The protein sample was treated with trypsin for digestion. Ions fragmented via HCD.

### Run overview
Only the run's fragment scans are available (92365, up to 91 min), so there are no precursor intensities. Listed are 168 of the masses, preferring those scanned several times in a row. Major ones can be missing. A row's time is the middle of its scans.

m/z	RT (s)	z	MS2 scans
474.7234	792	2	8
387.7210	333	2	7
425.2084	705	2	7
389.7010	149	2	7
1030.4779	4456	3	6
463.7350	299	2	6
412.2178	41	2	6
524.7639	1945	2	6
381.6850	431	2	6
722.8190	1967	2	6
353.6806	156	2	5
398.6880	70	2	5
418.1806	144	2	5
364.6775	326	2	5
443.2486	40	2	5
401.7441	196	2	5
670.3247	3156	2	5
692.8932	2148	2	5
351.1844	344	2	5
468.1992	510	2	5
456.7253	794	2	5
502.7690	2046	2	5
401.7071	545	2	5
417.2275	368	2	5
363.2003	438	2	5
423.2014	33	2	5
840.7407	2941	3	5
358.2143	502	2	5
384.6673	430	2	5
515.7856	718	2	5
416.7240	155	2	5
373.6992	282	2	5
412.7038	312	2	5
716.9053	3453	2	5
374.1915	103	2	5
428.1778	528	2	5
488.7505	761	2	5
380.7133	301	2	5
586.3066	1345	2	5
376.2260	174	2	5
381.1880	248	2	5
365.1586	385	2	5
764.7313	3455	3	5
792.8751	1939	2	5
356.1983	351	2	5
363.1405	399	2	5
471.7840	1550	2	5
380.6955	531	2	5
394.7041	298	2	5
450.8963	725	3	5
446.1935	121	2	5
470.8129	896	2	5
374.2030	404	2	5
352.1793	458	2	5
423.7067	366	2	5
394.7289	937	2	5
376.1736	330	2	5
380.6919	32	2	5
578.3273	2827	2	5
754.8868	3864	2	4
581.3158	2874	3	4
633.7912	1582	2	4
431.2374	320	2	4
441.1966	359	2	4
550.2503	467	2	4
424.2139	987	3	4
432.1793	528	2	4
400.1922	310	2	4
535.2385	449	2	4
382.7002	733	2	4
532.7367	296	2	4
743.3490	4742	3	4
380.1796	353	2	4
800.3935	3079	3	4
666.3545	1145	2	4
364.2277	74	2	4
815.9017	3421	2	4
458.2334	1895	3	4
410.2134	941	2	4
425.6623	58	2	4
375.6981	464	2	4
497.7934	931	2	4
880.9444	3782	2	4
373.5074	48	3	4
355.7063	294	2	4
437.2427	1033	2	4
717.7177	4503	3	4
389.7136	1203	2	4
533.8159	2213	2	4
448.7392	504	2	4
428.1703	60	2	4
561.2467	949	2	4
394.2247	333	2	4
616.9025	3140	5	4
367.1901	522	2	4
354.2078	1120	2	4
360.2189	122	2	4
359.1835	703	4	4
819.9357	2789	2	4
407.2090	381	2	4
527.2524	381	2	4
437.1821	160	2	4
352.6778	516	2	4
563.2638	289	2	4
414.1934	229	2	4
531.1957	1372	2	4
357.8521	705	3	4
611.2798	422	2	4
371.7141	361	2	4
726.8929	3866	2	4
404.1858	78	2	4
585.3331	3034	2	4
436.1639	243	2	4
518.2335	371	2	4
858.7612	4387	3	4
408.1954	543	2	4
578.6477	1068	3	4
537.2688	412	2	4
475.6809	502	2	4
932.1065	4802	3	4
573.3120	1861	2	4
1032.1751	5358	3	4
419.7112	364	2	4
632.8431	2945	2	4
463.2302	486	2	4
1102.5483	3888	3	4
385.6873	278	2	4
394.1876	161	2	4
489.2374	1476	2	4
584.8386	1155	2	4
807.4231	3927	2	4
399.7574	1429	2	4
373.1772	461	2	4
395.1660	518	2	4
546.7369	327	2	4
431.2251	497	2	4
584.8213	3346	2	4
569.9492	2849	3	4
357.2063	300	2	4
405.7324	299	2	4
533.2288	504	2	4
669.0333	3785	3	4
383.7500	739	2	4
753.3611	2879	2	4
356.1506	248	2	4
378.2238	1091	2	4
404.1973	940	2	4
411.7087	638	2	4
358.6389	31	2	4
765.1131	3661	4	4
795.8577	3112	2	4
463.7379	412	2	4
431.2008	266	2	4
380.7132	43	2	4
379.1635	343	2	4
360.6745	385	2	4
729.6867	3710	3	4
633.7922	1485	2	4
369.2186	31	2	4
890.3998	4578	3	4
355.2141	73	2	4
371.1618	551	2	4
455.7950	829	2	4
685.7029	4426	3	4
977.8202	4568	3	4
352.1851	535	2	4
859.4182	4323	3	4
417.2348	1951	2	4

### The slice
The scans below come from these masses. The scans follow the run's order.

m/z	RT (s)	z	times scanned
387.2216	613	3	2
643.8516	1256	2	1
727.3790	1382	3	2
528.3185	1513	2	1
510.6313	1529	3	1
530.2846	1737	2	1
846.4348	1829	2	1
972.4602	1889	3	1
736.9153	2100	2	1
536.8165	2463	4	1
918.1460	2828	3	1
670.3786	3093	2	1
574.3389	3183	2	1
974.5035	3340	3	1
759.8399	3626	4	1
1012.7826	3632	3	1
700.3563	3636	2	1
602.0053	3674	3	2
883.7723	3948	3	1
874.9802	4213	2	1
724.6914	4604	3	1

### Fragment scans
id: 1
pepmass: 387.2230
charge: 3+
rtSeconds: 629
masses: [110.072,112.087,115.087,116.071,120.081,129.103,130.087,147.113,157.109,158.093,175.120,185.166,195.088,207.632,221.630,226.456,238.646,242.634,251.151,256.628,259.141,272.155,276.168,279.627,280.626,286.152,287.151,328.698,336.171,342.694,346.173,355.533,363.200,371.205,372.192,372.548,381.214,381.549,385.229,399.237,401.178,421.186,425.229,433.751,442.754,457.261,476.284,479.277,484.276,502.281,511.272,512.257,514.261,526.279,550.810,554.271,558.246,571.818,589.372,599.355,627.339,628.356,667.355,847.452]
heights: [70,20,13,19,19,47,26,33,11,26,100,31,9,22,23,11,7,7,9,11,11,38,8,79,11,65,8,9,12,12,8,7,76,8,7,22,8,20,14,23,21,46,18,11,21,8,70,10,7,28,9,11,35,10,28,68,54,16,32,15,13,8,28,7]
Putative IDs:
1. RREEILSTR	0.99
Peaks accounted for:
112.09 immonium R-17
157.11 b2(2+)
158.09 y1-17
175.12 y1
221.63 b3(2+)
238.65 y4(2+)
259.14 y2-17
276.17 y2
286.15 b4(2+)
342.69 b5(2+)
346.17 y3-17
363.20 y3
381.55 precursor-17(3+)
399.24 b6(2+)
425.23 b3-17
433.75 b7-18(2+)
442.75 b7(2+)
476.28 y4
484.28 b8-18(2+)
502.28 y8(2+)
554.27 b4-17
589.37 y5
667.36 b5-17
847.45 y7

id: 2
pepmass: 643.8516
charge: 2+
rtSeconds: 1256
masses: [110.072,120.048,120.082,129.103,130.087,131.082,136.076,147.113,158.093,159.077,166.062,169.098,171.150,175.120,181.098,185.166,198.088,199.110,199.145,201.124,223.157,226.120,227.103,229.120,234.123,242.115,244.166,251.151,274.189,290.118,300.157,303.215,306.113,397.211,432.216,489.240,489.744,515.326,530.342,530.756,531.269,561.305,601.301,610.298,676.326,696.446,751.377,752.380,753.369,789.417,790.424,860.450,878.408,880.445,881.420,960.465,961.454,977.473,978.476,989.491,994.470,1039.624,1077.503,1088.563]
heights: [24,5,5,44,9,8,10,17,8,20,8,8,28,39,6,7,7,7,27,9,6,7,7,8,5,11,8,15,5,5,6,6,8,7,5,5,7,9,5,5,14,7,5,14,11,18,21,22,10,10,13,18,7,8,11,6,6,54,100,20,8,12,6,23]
Putative IDs:
1. VVVEAIDEEKR	0.99
Peaks accounted for:
158.09 y1-17
171.15 a2
175.12 y1
199.15 b2
300.16 internal-VEA
303.22 y2
561.31 y4
676.33 y5
789.42 y6
860.45 y7
989.49 y8
1088.56 y9

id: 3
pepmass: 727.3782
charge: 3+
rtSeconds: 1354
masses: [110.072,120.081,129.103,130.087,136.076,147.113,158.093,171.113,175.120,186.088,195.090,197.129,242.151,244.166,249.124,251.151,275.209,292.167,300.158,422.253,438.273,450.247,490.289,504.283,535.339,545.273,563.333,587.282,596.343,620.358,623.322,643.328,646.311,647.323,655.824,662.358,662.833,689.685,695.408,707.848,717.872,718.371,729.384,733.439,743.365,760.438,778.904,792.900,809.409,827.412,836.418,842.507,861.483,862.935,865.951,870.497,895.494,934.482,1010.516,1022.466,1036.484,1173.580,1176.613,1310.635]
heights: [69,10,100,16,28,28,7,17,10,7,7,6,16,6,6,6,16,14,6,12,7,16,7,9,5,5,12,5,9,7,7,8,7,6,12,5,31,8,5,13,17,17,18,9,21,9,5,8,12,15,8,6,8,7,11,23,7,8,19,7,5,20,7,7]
Putative IDs:
1. LGAAHLGLHHYDEAVSAYKK	0.99
Peaks accounted for:
110.07 immonium H
129.10 y1-18
130.09 y1-17
136.08 immonium Y
147.11 y1
171.11 b2
242.15 b3
251.15 internal-HL
275.21 y2
292.17 internal-YK
300.16 internal-EAV
422.25 a5
438.27 y3
450.25 b5
504.28 b10(2+)
535.34 a6
563.33 b6
596.34 y5
620.36 b7
643.33 b12(2+)
655.82 y11(2+)
689.69 y19(3+)
695.41 y6
707.85 b13(2+)
733.44 b8
743.37 b14(2+)
792.90 b15(2+)
809.41 y14(2+)
827.41 b16-18(2+)
836.42 b16(2+)
842.51 a9
862.94 b17-18(2+)
865.95 y15(2+)
870.50 b9
895.49 y8
934.48 y16(2+)
1010.52 y9
1173.58 y10
1310.64 y11

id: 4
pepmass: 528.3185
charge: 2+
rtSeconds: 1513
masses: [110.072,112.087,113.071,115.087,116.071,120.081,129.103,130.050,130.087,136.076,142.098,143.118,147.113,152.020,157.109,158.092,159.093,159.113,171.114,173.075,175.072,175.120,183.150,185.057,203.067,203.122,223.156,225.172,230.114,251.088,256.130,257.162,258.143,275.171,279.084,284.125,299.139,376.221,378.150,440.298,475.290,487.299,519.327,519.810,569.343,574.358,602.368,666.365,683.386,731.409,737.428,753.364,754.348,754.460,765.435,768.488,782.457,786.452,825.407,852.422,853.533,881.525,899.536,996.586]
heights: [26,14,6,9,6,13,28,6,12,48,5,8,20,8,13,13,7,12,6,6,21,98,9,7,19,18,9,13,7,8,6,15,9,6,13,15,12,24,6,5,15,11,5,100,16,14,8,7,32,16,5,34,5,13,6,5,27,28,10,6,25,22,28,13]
Putative IDs:
1. RLGLENVVR	0.99
Peaks accounted for:
112.09 immonium R-17
157.11 y1-18
158.09 y1-17
175.12 y1
257.16 y2-17
440.30 b4
487.30 y4
519.81 precursor-17(2+)
569.34 b5
666.37 b6-17
683.39 b6
754.46 a7
765.44 b7-17
782.46 b7
786.45 y7
853.53 a8
881.53 b8
899.54 y8

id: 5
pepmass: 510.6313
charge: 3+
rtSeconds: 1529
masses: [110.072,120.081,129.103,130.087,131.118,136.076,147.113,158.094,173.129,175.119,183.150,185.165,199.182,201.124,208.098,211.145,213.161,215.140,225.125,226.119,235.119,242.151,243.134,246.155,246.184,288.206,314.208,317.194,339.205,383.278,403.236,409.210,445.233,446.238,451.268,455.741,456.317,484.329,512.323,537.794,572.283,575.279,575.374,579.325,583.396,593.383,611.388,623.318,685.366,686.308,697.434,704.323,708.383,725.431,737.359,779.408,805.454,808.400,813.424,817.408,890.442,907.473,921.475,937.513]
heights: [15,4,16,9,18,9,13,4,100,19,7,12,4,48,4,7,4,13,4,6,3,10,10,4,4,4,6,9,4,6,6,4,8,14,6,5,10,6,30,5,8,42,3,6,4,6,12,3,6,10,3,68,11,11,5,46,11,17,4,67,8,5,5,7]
Putative IDs:
1. RILEVNPDHPIVK	0.99
Peaks accounted for:
110.07 immonium H
129.10 y1-18
130.09 y1-17
147.11 y1
246.18 y2
383.28 b3
403.24 y7(2+)
456.32 y4
484.33 a4
512.32 b4
537.79 b9(2+)
583.40 a5
593.38 y5
611.39 b5
697.43 a6
725.43 b6
805.45 y7
937.51 b8

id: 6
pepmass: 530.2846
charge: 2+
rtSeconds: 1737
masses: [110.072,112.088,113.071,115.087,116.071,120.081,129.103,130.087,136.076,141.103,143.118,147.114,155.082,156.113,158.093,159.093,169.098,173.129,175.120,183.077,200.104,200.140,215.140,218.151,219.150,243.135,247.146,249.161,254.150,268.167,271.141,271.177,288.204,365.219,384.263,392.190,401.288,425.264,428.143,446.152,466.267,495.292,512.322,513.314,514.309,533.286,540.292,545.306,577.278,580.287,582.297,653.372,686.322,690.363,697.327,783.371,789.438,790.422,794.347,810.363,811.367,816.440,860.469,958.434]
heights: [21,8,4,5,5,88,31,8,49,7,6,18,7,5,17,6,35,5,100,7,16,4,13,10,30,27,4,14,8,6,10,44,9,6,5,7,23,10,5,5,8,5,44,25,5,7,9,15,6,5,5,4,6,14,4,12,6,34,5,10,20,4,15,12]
Putative IDs:
1. AQAVLAEMAR	0.98
Peaks accounted for:
112.09 immonium R-17
158.09 y1-17
175.12 y1
183.08 b2-17
200.10 b2
271.14 b3
466.27 b5-17
577.28 y5
690.36 y6
789.44 y7
860.47 y8

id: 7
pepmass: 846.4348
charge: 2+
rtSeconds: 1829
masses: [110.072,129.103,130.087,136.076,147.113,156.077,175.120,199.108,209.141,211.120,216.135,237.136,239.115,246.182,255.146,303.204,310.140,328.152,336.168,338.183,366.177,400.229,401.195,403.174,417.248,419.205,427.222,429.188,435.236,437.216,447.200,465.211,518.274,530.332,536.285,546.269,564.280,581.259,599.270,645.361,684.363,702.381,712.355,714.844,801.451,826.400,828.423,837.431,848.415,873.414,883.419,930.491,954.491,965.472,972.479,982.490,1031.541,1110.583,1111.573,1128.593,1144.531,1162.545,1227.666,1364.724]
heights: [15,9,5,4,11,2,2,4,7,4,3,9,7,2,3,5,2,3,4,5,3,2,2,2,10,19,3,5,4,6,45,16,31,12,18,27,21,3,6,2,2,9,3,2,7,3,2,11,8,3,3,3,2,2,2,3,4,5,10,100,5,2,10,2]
Putative IDs:
1. EPTHVPTEVGDINGVK	0.99
Peaks accounted for:
110.07 immonium H
129.10 y1-18
130.09 y1-17
147.11 y1
199.11 a2
209.14 internal-HV-28
211.12 internal-TH-28
237.14 internal-HV
239.12 internal-TH
246.18 y2
303.20 y3
310.14 b3-18
328.15 b3
336.17 internal-PTH
338.18 internal-THV
417.25 y4
427.22 internal-VPTE
435.24 internal-PTHV
437.22 a4
447.20 b4-18
465.21 b4
530.33 y5
536.29 a5
546.27 b5-18
564.28 b5
599.27 internal-PTEVGD
645.36 y6
702.38 y7
714.84 b14-18(2+)
801.45 y8
837.43 precursor-18(2+)
873.41 b8-18
930.49 y9
972.48 b9-18
1031.54 y10
1110.58 y11-18
1111.57 y11-17
1128.59 y11
1144.53 b11-18
1162.55 b11
1227.67 y12
1364.72 y13

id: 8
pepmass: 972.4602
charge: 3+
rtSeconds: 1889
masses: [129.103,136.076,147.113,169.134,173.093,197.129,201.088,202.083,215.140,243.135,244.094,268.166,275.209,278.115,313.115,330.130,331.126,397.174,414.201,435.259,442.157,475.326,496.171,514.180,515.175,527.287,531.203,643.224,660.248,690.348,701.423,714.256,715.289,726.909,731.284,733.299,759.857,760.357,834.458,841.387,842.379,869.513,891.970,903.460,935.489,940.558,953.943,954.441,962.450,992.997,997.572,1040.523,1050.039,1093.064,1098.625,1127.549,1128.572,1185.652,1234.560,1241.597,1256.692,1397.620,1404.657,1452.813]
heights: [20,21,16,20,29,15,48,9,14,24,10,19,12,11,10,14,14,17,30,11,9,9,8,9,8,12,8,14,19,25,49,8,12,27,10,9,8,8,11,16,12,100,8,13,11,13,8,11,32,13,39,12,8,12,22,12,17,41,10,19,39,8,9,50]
Putative IDs:
1. AEESNEASLDSN[Deamidated]GSAPVASTGAPAPETVKK	0.98
Peaks accounted for:
129.10 y1-18
147.11 y1
169.13 internal-PV-28
173.09 a2
197.13 internal-PV
201.09 b2
202.08 internal-SN
244.09 internal-NE
268.17 internal-APV
275.21 y2
313.12 internal-ESN-18
330.13 b3
331.13 internal-ESN
435.26 y8(2+)
475.33 y4
514.18 b5-17
531.20 b5
643.22 b6-17
660.25 b6
701.42 y6
714.26 b7-17
726.91 y15(2+)
731.28 b7
834.46 y18(2+)
869.51 y8
891.97 y19(2+)
935.49 y20(2+)
940.56 y9
993.00 y21(2+)
997.57 y10
1093.06 y23(2+)
1098.63 y11
1128.57 y24(2+)
1185.65 y12
1241.60 y26-17(2+)
1256.69 y13
1452.81 y15

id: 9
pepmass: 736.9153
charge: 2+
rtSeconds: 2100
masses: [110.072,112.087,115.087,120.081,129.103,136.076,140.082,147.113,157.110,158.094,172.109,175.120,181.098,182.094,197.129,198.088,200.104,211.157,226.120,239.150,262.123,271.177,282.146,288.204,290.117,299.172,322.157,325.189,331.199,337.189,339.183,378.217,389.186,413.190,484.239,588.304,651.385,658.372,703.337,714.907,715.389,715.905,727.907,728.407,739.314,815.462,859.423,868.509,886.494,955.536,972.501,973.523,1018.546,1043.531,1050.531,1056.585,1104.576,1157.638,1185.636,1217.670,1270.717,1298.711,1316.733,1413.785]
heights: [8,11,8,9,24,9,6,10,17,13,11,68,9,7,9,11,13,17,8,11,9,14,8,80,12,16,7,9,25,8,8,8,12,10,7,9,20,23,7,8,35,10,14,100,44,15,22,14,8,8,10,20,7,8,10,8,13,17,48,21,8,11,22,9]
Putative IDs:
1. RVIMSAPLSTELR	0.99
Peaks accounted for:
112.09 immonium R-17
157.11 y1-18
158.09 y1-17
175.12 y1
239.15 b2-17
271.18 y2-17
288.20 y2
290.12 internal-MSA
378.22 b7(2+)
588.30 y5-17
658.37 b6
727.91 precursor-18(2+)
728.41 precursor-17(2+)
815.46 y7
868.51 b8
886.49 y8
955.54 b9
973.52 y9
1056.59 b10
1104.58 y10
1157.64 a11
1185.64 b11
1217.67 y11
1270.72 a12
1298.71 b12
1316.73 y12
Likely co-fragmented peptide: QAVMAIGVDEQPSK, charge 2, m/z 736.88; its peaks: y1 147.11, b2 200.10, b3 299.17, y3 331.20, y8 859.42, y9 972.50

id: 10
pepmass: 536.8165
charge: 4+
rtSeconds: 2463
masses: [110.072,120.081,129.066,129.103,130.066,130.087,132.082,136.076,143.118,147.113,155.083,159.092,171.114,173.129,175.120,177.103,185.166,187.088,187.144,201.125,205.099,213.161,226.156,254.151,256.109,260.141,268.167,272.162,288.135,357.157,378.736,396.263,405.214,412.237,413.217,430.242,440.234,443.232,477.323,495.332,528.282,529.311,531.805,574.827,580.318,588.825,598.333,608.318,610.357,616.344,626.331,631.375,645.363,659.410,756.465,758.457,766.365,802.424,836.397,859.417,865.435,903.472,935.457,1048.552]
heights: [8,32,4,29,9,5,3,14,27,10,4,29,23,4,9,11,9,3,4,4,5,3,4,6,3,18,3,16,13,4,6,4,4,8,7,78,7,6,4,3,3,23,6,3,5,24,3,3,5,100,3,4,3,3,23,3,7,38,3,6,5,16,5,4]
Putative IDs:
1. KIVDVLHEQNIVPGIKVDK	0.90
Peaks accounted for:
110.07 immonium H
129.10 y1-18
130.09 y1-17
147.11 y1
378.74 y7(2+)
531.81 b9(2+)
588.83 b10(2+)
645.36 b11(2+)
659.41 y6
756.47 y7
Likely co-fragmented peptide: GLTWSVPTGR, charge 2, m/z 537.29; its peaks: b2 171.11, y1 175.12, b3 272.16, y4 430.24, y5 529.31, y6 616.34, y7 802.42, y8 903.47

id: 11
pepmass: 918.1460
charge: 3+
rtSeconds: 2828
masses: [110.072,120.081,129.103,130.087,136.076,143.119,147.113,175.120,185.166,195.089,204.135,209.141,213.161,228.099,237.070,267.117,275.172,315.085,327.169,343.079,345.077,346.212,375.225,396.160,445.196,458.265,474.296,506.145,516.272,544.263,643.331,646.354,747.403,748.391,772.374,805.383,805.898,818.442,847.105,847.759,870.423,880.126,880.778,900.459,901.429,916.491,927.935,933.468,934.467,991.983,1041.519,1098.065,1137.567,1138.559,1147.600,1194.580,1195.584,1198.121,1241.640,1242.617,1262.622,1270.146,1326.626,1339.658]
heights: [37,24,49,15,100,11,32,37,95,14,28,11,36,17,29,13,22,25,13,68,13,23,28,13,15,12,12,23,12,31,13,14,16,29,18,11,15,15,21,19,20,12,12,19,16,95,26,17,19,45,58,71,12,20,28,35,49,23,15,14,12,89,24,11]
Putative IDs:
1. LVGSTVLVKDEDRPVLEEGEFYTR isolated at M+1	0.99
Peaks accounted for:
120.08 immonium F
136.08 immonium Y
175.12 y1
185.17 a2
213.16 b2
458.27 b5
748.39 y12(2+)
772.37 y6
805.90 y13(2+)
847.11 y22(3+)
870.42 y14(2+)
880.13 y23(3+)
927.94 y15(2+)
991.98 y16(2+)
1041.52 y17(2+)
1098.07 y18(2+)
1147.60 y19(2+)
1198.12 y20(2+)
1241.64 y21(2+)
1242.62 y10
1270.15 y22(2+)
1339.66 y11

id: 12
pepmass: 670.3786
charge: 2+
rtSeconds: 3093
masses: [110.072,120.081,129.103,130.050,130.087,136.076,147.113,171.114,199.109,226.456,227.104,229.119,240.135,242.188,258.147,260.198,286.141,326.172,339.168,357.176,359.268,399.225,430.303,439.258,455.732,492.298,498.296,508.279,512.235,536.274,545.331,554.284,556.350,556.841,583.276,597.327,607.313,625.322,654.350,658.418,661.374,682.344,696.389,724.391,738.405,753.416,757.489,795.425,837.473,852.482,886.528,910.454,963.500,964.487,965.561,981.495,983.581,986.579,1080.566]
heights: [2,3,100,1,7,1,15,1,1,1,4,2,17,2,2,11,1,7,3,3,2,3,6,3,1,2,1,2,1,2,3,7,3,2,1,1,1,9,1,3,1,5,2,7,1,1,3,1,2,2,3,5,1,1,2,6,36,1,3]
Putative IDs:
1. [Acetyl]-GEKPEVLDAVLK	0.99
Peaks accounted for:
129.10 y1-18
130.09 y1-17
147.11 y1
242.19 y2-18
260.20 y2
286.14 internal-DAV
326.17 internal-PEV
339.17 b3-18
357.18 b3
359.27 y3
399.23 internal-VLDA
430.30 y4
439.26 internal-PEVL
455.73 b8(2+)
492.30 y9(2+)
545.33 y5
554.28 internal-PEVLD
556.35 y10(2+)
583.28 b5
597.33 b11(2+)
625.32 internal-PEVLDA
654.35 a6
658.42 y6
661.37 precursor-18(2+)
682.34 b6
757.49 y7
795.43 b7
886.53 y8
910.45 b8
965.56 y9-18
981.50 b9
983.58 y9
1080.57 b10

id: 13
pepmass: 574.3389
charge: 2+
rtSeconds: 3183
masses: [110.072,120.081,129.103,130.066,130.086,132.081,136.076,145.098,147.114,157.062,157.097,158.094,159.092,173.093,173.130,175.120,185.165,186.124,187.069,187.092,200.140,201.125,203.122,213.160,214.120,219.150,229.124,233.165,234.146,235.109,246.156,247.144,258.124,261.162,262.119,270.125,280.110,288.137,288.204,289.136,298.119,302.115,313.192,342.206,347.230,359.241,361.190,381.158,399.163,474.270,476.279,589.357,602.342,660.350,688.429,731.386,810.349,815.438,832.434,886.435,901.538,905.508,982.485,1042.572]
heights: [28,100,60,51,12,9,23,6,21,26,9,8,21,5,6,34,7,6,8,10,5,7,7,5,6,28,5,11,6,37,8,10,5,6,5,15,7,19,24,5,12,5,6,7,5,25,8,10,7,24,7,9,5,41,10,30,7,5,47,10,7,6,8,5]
Putative IDs:
1. VFNVVIEISK	0.99
Peaks accounted for:
120.08 immonium F
129.10 y1-18
130.09 y1-17
147.11 y1
219.15 a2
234.15 y2
247.14 b2
342.21 internal-VIE
347.23 y3
361.19 b3
476.28 y4
589.36 y5
688.43 y6
901.54 y8

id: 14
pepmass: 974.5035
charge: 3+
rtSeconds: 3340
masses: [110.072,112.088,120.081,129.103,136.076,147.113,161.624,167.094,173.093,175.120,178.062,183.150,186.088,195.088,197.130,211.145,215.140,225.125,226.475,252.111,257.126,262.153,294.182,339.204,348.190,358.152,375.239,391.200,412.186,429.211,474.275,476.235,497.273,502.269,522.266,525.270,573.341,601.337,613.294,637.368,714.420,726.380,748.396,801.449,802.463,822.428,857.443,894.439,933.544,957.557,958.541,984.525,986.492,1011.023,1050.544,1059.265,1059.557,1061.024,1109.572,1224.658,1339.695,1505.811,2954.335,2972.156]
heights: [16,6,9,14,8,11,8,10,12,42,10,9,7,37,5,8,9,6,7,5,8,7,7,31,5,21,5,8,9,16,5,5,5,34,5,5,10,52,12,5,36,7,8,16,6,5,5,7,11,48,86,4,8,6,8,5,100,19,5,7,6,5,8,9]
Putative IDs:
1. TAANAIYVPPAQQGSIDLQSGILHAEEK	0.90
Peaks accounted for:
110.07 immonium H
129.10 y1-18
136.08 immonium Y
147.11 y1
173.09 b2
257.13 internal-AAN
294.18 internal-VPP
348.19 internal-AIY
412.19 b5-17
429.21 b5
476.24 y4
522.27 internal-PPAQQ
525.27 b6-17
613.29 y5
726.38 y6
822.43 y7-17
1011.02 y19(2+)
1050.54 y20-18(2+)
1059.56 y20(2+)
1224.66 y11
1339.70 y12

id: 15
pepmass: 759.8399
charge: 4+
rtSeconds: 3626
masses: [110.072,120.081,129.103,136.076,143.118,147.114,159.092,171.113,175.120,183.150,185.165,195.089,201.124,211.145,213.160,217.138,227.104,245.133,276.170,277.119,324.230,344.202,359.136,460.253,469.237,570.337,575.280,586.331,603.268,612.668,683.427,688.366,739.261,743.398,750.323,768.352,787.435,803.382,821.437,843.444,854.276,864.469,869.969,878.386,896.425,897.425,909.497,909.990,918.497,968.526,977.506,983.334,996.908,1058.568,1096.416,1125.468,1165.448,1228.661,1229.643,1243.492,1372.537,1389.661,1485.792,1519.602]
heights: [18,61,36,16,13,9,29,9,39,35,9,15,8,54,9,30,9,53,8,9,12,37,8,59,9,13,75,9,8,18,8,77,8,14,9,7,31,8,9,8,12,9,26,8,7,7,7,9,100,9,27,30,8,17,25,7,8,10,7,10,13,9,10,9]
Putative IDs:
1. GHDGENEDELFEFKTDEEQVIDGLDR	0.99
Peaks accounted for:
110.07 immonium H
120.08 immonium F
143.12 internal-GL-28
171.11 internal-GL
175.12 y1
185.17 internal-VI-28
195.09 b2
213.16 internal-VI
276.17 internal-FK
277.12 internal-FE
460.25 y4
575.28 y5
688.37 y6
739.26 b7
787.44 y7
854.28 b8
897.43 y15(2+)
983.33 b9
996.91 b17(2+)
1096.42 b10
1125.47 b19(2+)
1243.49 b11
1372.54 b12
1389.66 y12
1519.60 b13

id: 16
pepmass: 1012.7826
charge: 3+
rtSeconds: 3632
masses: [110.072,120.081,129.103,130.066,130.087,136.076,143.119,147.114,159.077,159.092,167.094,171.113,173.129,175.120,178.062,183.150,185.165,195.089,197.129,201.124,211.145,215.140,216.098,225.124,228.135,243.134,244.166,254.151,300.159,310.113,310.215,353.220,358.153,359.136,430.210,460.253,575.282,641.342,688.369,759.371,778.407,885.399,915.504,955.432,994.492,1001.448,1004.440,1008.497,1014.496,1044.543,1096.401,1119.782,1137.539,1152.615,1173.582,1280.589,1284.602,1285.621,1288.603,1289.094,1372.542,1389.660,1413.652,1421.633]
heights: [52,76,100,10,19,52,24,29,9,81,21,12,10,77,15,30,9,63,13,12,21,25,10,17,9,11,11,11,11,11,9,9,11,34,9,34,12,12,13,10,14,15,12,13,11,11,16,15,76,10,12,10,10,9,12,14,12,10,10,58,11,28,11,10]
Same neutral mass as scan 15, at another charge and at about the same time. Shared peaks include that scan's b2, b10, b12, y1, y4, y5, y6 and y12.
Putative IDs:
1. GHDGENEDELFEFKTDEEQVIDGLDR	0.99
Peaks accounted for:
110.07 immonium H
120.08 immonium F
167.09 a2
175.12 y1
195.09 b2
310.11 b3
460.25 y4
575.28 y5
688.37 y6
759.37 y13(2+)
915.50 y8
1044.54 y9
1096.40 b10
1173.58 y10
1288.60 y11
1372.54 b12
1389.66 y12
1421.63 y24(2+)

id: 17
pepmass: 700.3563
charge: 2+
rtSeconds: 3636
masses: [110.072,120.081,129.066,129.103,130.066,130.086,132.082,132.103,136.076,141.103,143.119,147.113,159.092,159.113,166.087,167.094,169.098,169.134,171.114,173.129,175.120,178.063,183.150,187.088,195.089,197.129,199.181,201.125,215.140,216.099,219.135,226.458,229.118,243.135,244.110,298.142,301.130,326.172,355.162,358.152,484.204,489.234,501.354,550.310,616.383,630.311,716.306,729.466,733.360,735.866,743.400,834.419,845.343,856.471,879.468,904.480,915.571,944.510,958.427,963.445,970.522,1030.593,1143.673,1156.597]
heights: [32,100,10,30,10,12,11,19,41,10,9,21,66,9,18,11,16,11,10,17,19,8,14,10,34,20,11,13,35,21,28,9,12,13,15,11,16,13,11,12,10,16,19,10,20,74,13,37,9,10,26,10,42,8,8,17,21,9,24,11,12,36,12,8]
Putative IDs:
1. GWWNILPQEEK	0.99
Peaks accounted for:
129.10 y1-18
130.09 y1-17
147.11 y1
159.09 immonium W
244.11 b2
630.31 y5
743.40 y6
856.47 y7
970.52 y8
1156.60 y9

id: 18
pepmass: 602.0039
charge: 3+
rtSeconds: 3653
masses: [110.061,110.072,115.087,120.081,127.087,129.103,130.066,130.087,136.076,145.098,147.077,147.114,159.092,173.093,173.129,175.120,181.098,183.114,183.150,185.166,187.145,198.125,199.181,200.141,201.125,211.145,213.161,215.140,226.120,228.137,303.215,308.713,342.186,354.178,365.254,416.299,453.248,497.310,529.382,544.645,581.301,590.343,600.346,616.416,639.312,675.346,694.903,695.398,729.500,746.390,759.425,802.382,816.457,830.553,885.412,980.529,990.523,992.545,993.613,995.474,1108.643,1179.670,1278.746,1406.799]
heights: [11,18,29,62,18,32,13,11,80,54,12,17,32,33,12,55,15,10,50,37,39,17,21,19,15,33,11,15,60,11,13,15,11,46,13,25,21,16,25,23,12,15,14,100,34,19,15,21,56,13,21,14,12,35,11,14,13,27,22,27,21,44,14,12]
Putative IDs:
1. ATPQQVADYTLSLLKR	0.99
Peaks accounted for:
136.08 immonium Y
145.10 a2
173.09 b2
173.13 internal-LS-28
175.12 y1
183.11 internal-LS-18
187.15 internal-TL-28
198.13 internal-PQ-28
200.14 y3-17(2+)
201.13 internal-LS
215.14 internal-TL
226.12 internal-PQ
228.14 internal-QV
303.22 y2
308.71 y5(2+)
354.18 internal-PQQ
365.25 y6(2+)
416.30 y3
453.25 internal-PQQV
497.31 y8(2+)
529.38 y4
544.65 y14(3+)
590.34 y10(2+)
616.42 y5
639.31 internal-PQQVAD
694.90 y12-18(2+)
695.40 y12-17(2+)
729.50 y6
759.43 y13-17(2+)
816.46 y14(2+)
830.55 y7
993.61 y8
1108.64 y9
1179.67 y10
1278.75 y11
1406.80 y12

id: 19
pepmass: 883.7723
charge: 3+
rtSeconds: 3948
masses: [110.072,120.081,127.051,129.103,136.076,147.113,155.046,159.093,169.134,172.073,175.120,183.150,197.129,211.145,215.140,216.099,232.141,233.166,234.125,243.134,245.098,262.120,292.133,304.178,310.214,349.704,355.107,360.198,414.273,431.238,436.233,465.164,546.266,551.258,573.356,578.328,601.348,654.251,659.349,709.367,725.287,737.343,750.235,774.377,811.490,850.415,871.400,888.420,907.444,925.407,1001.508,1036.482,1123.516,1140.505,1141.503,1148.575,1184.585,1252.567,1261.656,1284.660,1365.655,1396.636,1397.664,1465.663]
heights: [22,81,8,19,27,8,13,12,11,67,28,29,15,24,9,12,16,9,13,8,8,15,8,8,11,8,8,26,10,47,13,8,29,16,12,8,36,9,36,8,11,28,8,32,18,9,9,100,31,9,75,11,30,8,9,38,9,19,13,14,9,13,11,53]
Putative IDs:
1. FRPSIPISQEELESEGLWDFNR	0.99
Peaks accounted for:
120.08 immonium F
159.09 immonium W
175.12 y1
304.18 b2
349.70 b6(2+)
436.23 y3
551.26 y4
573.36 a5
601.35 b5
737.34 y5
811.49 b7
850.42 y6
907.44 y7
1036.48 y8
1123.52 y9
1252.57 y10
1284.66 b11
1365.66 y11

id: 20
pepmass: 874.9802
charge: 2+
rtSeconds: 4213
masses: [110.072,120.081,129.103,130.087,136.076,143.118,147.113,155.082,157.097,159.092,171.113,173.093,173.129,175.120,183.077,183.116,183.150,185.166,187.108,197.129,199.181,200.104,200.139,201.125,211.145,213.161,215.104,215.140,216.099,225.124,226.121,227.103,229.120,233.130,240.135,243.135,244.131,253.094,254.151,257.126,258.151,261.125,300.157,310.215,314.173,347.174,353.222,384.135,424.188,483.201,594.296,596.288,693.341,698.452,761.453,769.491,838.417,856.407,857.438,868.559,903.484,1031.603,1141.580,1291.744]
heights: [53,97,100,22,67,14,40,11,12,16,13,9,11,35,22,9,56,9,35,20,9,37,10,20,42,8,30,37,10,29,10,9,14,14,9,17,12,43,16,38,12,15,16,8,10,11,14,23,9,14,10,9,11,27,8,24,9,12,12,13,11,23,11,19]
Putative IDs:
1. DVVGSPYYVAPEVLLK	0.99
Peaks accounted for:
129.10 y1-18
130.09 y1-17
136.08 immonium Y
147.11 y1
187.11 a2
215.10 b2
226.12 internal-VGS-18
244.13 internal-VGS
314.17 b3
424.19 internal-PYY
594.30 internal-PYYVA
698.45 y6
769.49 y7
868.56 y8
1291.74 y11

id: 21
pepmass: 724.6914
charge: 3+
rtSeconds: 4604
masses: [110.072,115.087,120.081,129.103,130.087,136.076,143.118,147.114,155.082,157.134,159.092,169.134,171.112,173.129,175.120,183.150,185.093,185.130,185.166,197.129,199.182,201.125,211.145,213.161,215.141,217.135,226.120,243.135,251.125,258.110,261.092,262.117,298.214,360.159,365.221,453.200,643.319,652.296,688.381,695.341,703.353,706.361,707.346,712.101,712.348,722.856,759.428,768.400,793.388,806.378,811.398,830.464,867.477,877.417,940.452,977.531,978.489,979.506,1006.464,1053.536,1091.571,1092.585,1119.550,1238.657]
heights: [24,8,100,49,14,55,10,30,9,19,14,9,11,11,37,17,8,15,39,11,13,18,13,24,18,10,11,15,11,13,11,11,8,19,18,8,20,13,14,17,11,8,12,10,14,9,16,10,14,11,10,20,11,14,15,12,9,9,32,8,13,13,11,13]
Putative IDs:
1. RATGQEYAELLEEFMSAVK	0.90
Peaks accounted for:
120.08 immonium F
129.10 y1-18
130.09 y1-17
136.08 immonium Y
147.11 y1
643.32 b6
793.39 y7-18
806.38 b7
811.40 y7
877.42 b8
940.45 y8
1006.46 b9
1053.54 y9
1119.55 b10

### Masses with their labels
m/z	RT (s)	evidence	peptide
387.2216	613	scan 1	RREEILSTR
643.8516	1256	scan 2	VVVEAIDEEKR
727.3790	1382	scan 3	LGAAHLGLHHYDEAVSAYKK
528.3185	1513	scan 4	RLGLENVVR
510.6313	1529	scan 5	RILEVNPDHPIVK
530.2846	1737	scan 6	AQAVLAEMAR
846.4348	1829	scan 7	EPTHVPTEVGDINGVK
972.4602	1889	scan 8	AEESNEASLDSN[Deamidated]GSAPVASTGAPAPETVKK
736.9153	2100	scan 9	RVIMSAPLSTELR
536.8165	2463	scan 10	KIVDVLHEQNIVPGIKVDK
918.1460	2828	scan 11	LVGSTVLVKDEDRPVLEEGEFYTR isolated at M+1
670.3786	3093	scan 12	[Acetyl]-GEKPEVLDAVLK
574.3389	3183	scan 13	VFNVVIEISK
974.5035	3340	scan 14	TAANAIYVPPAQQGSIDLQSGILHAEEK
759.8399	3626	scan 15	GHDGENEDELFEFKTDEEQVIDGLDR
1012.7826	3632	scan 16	GHDGENEDELFEFKTDEEQVIDGLDR
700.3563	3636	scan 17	GWWNILPQEEK
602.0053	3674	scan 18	ATPQQVADYTLSLLKR
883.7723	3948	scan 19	FRPSIPISQEELESEGLWDFNR
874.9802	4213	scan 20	DVVGSPYYVAPEVLLK
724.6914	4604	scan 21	RATGQEYAELLEEFMSAVK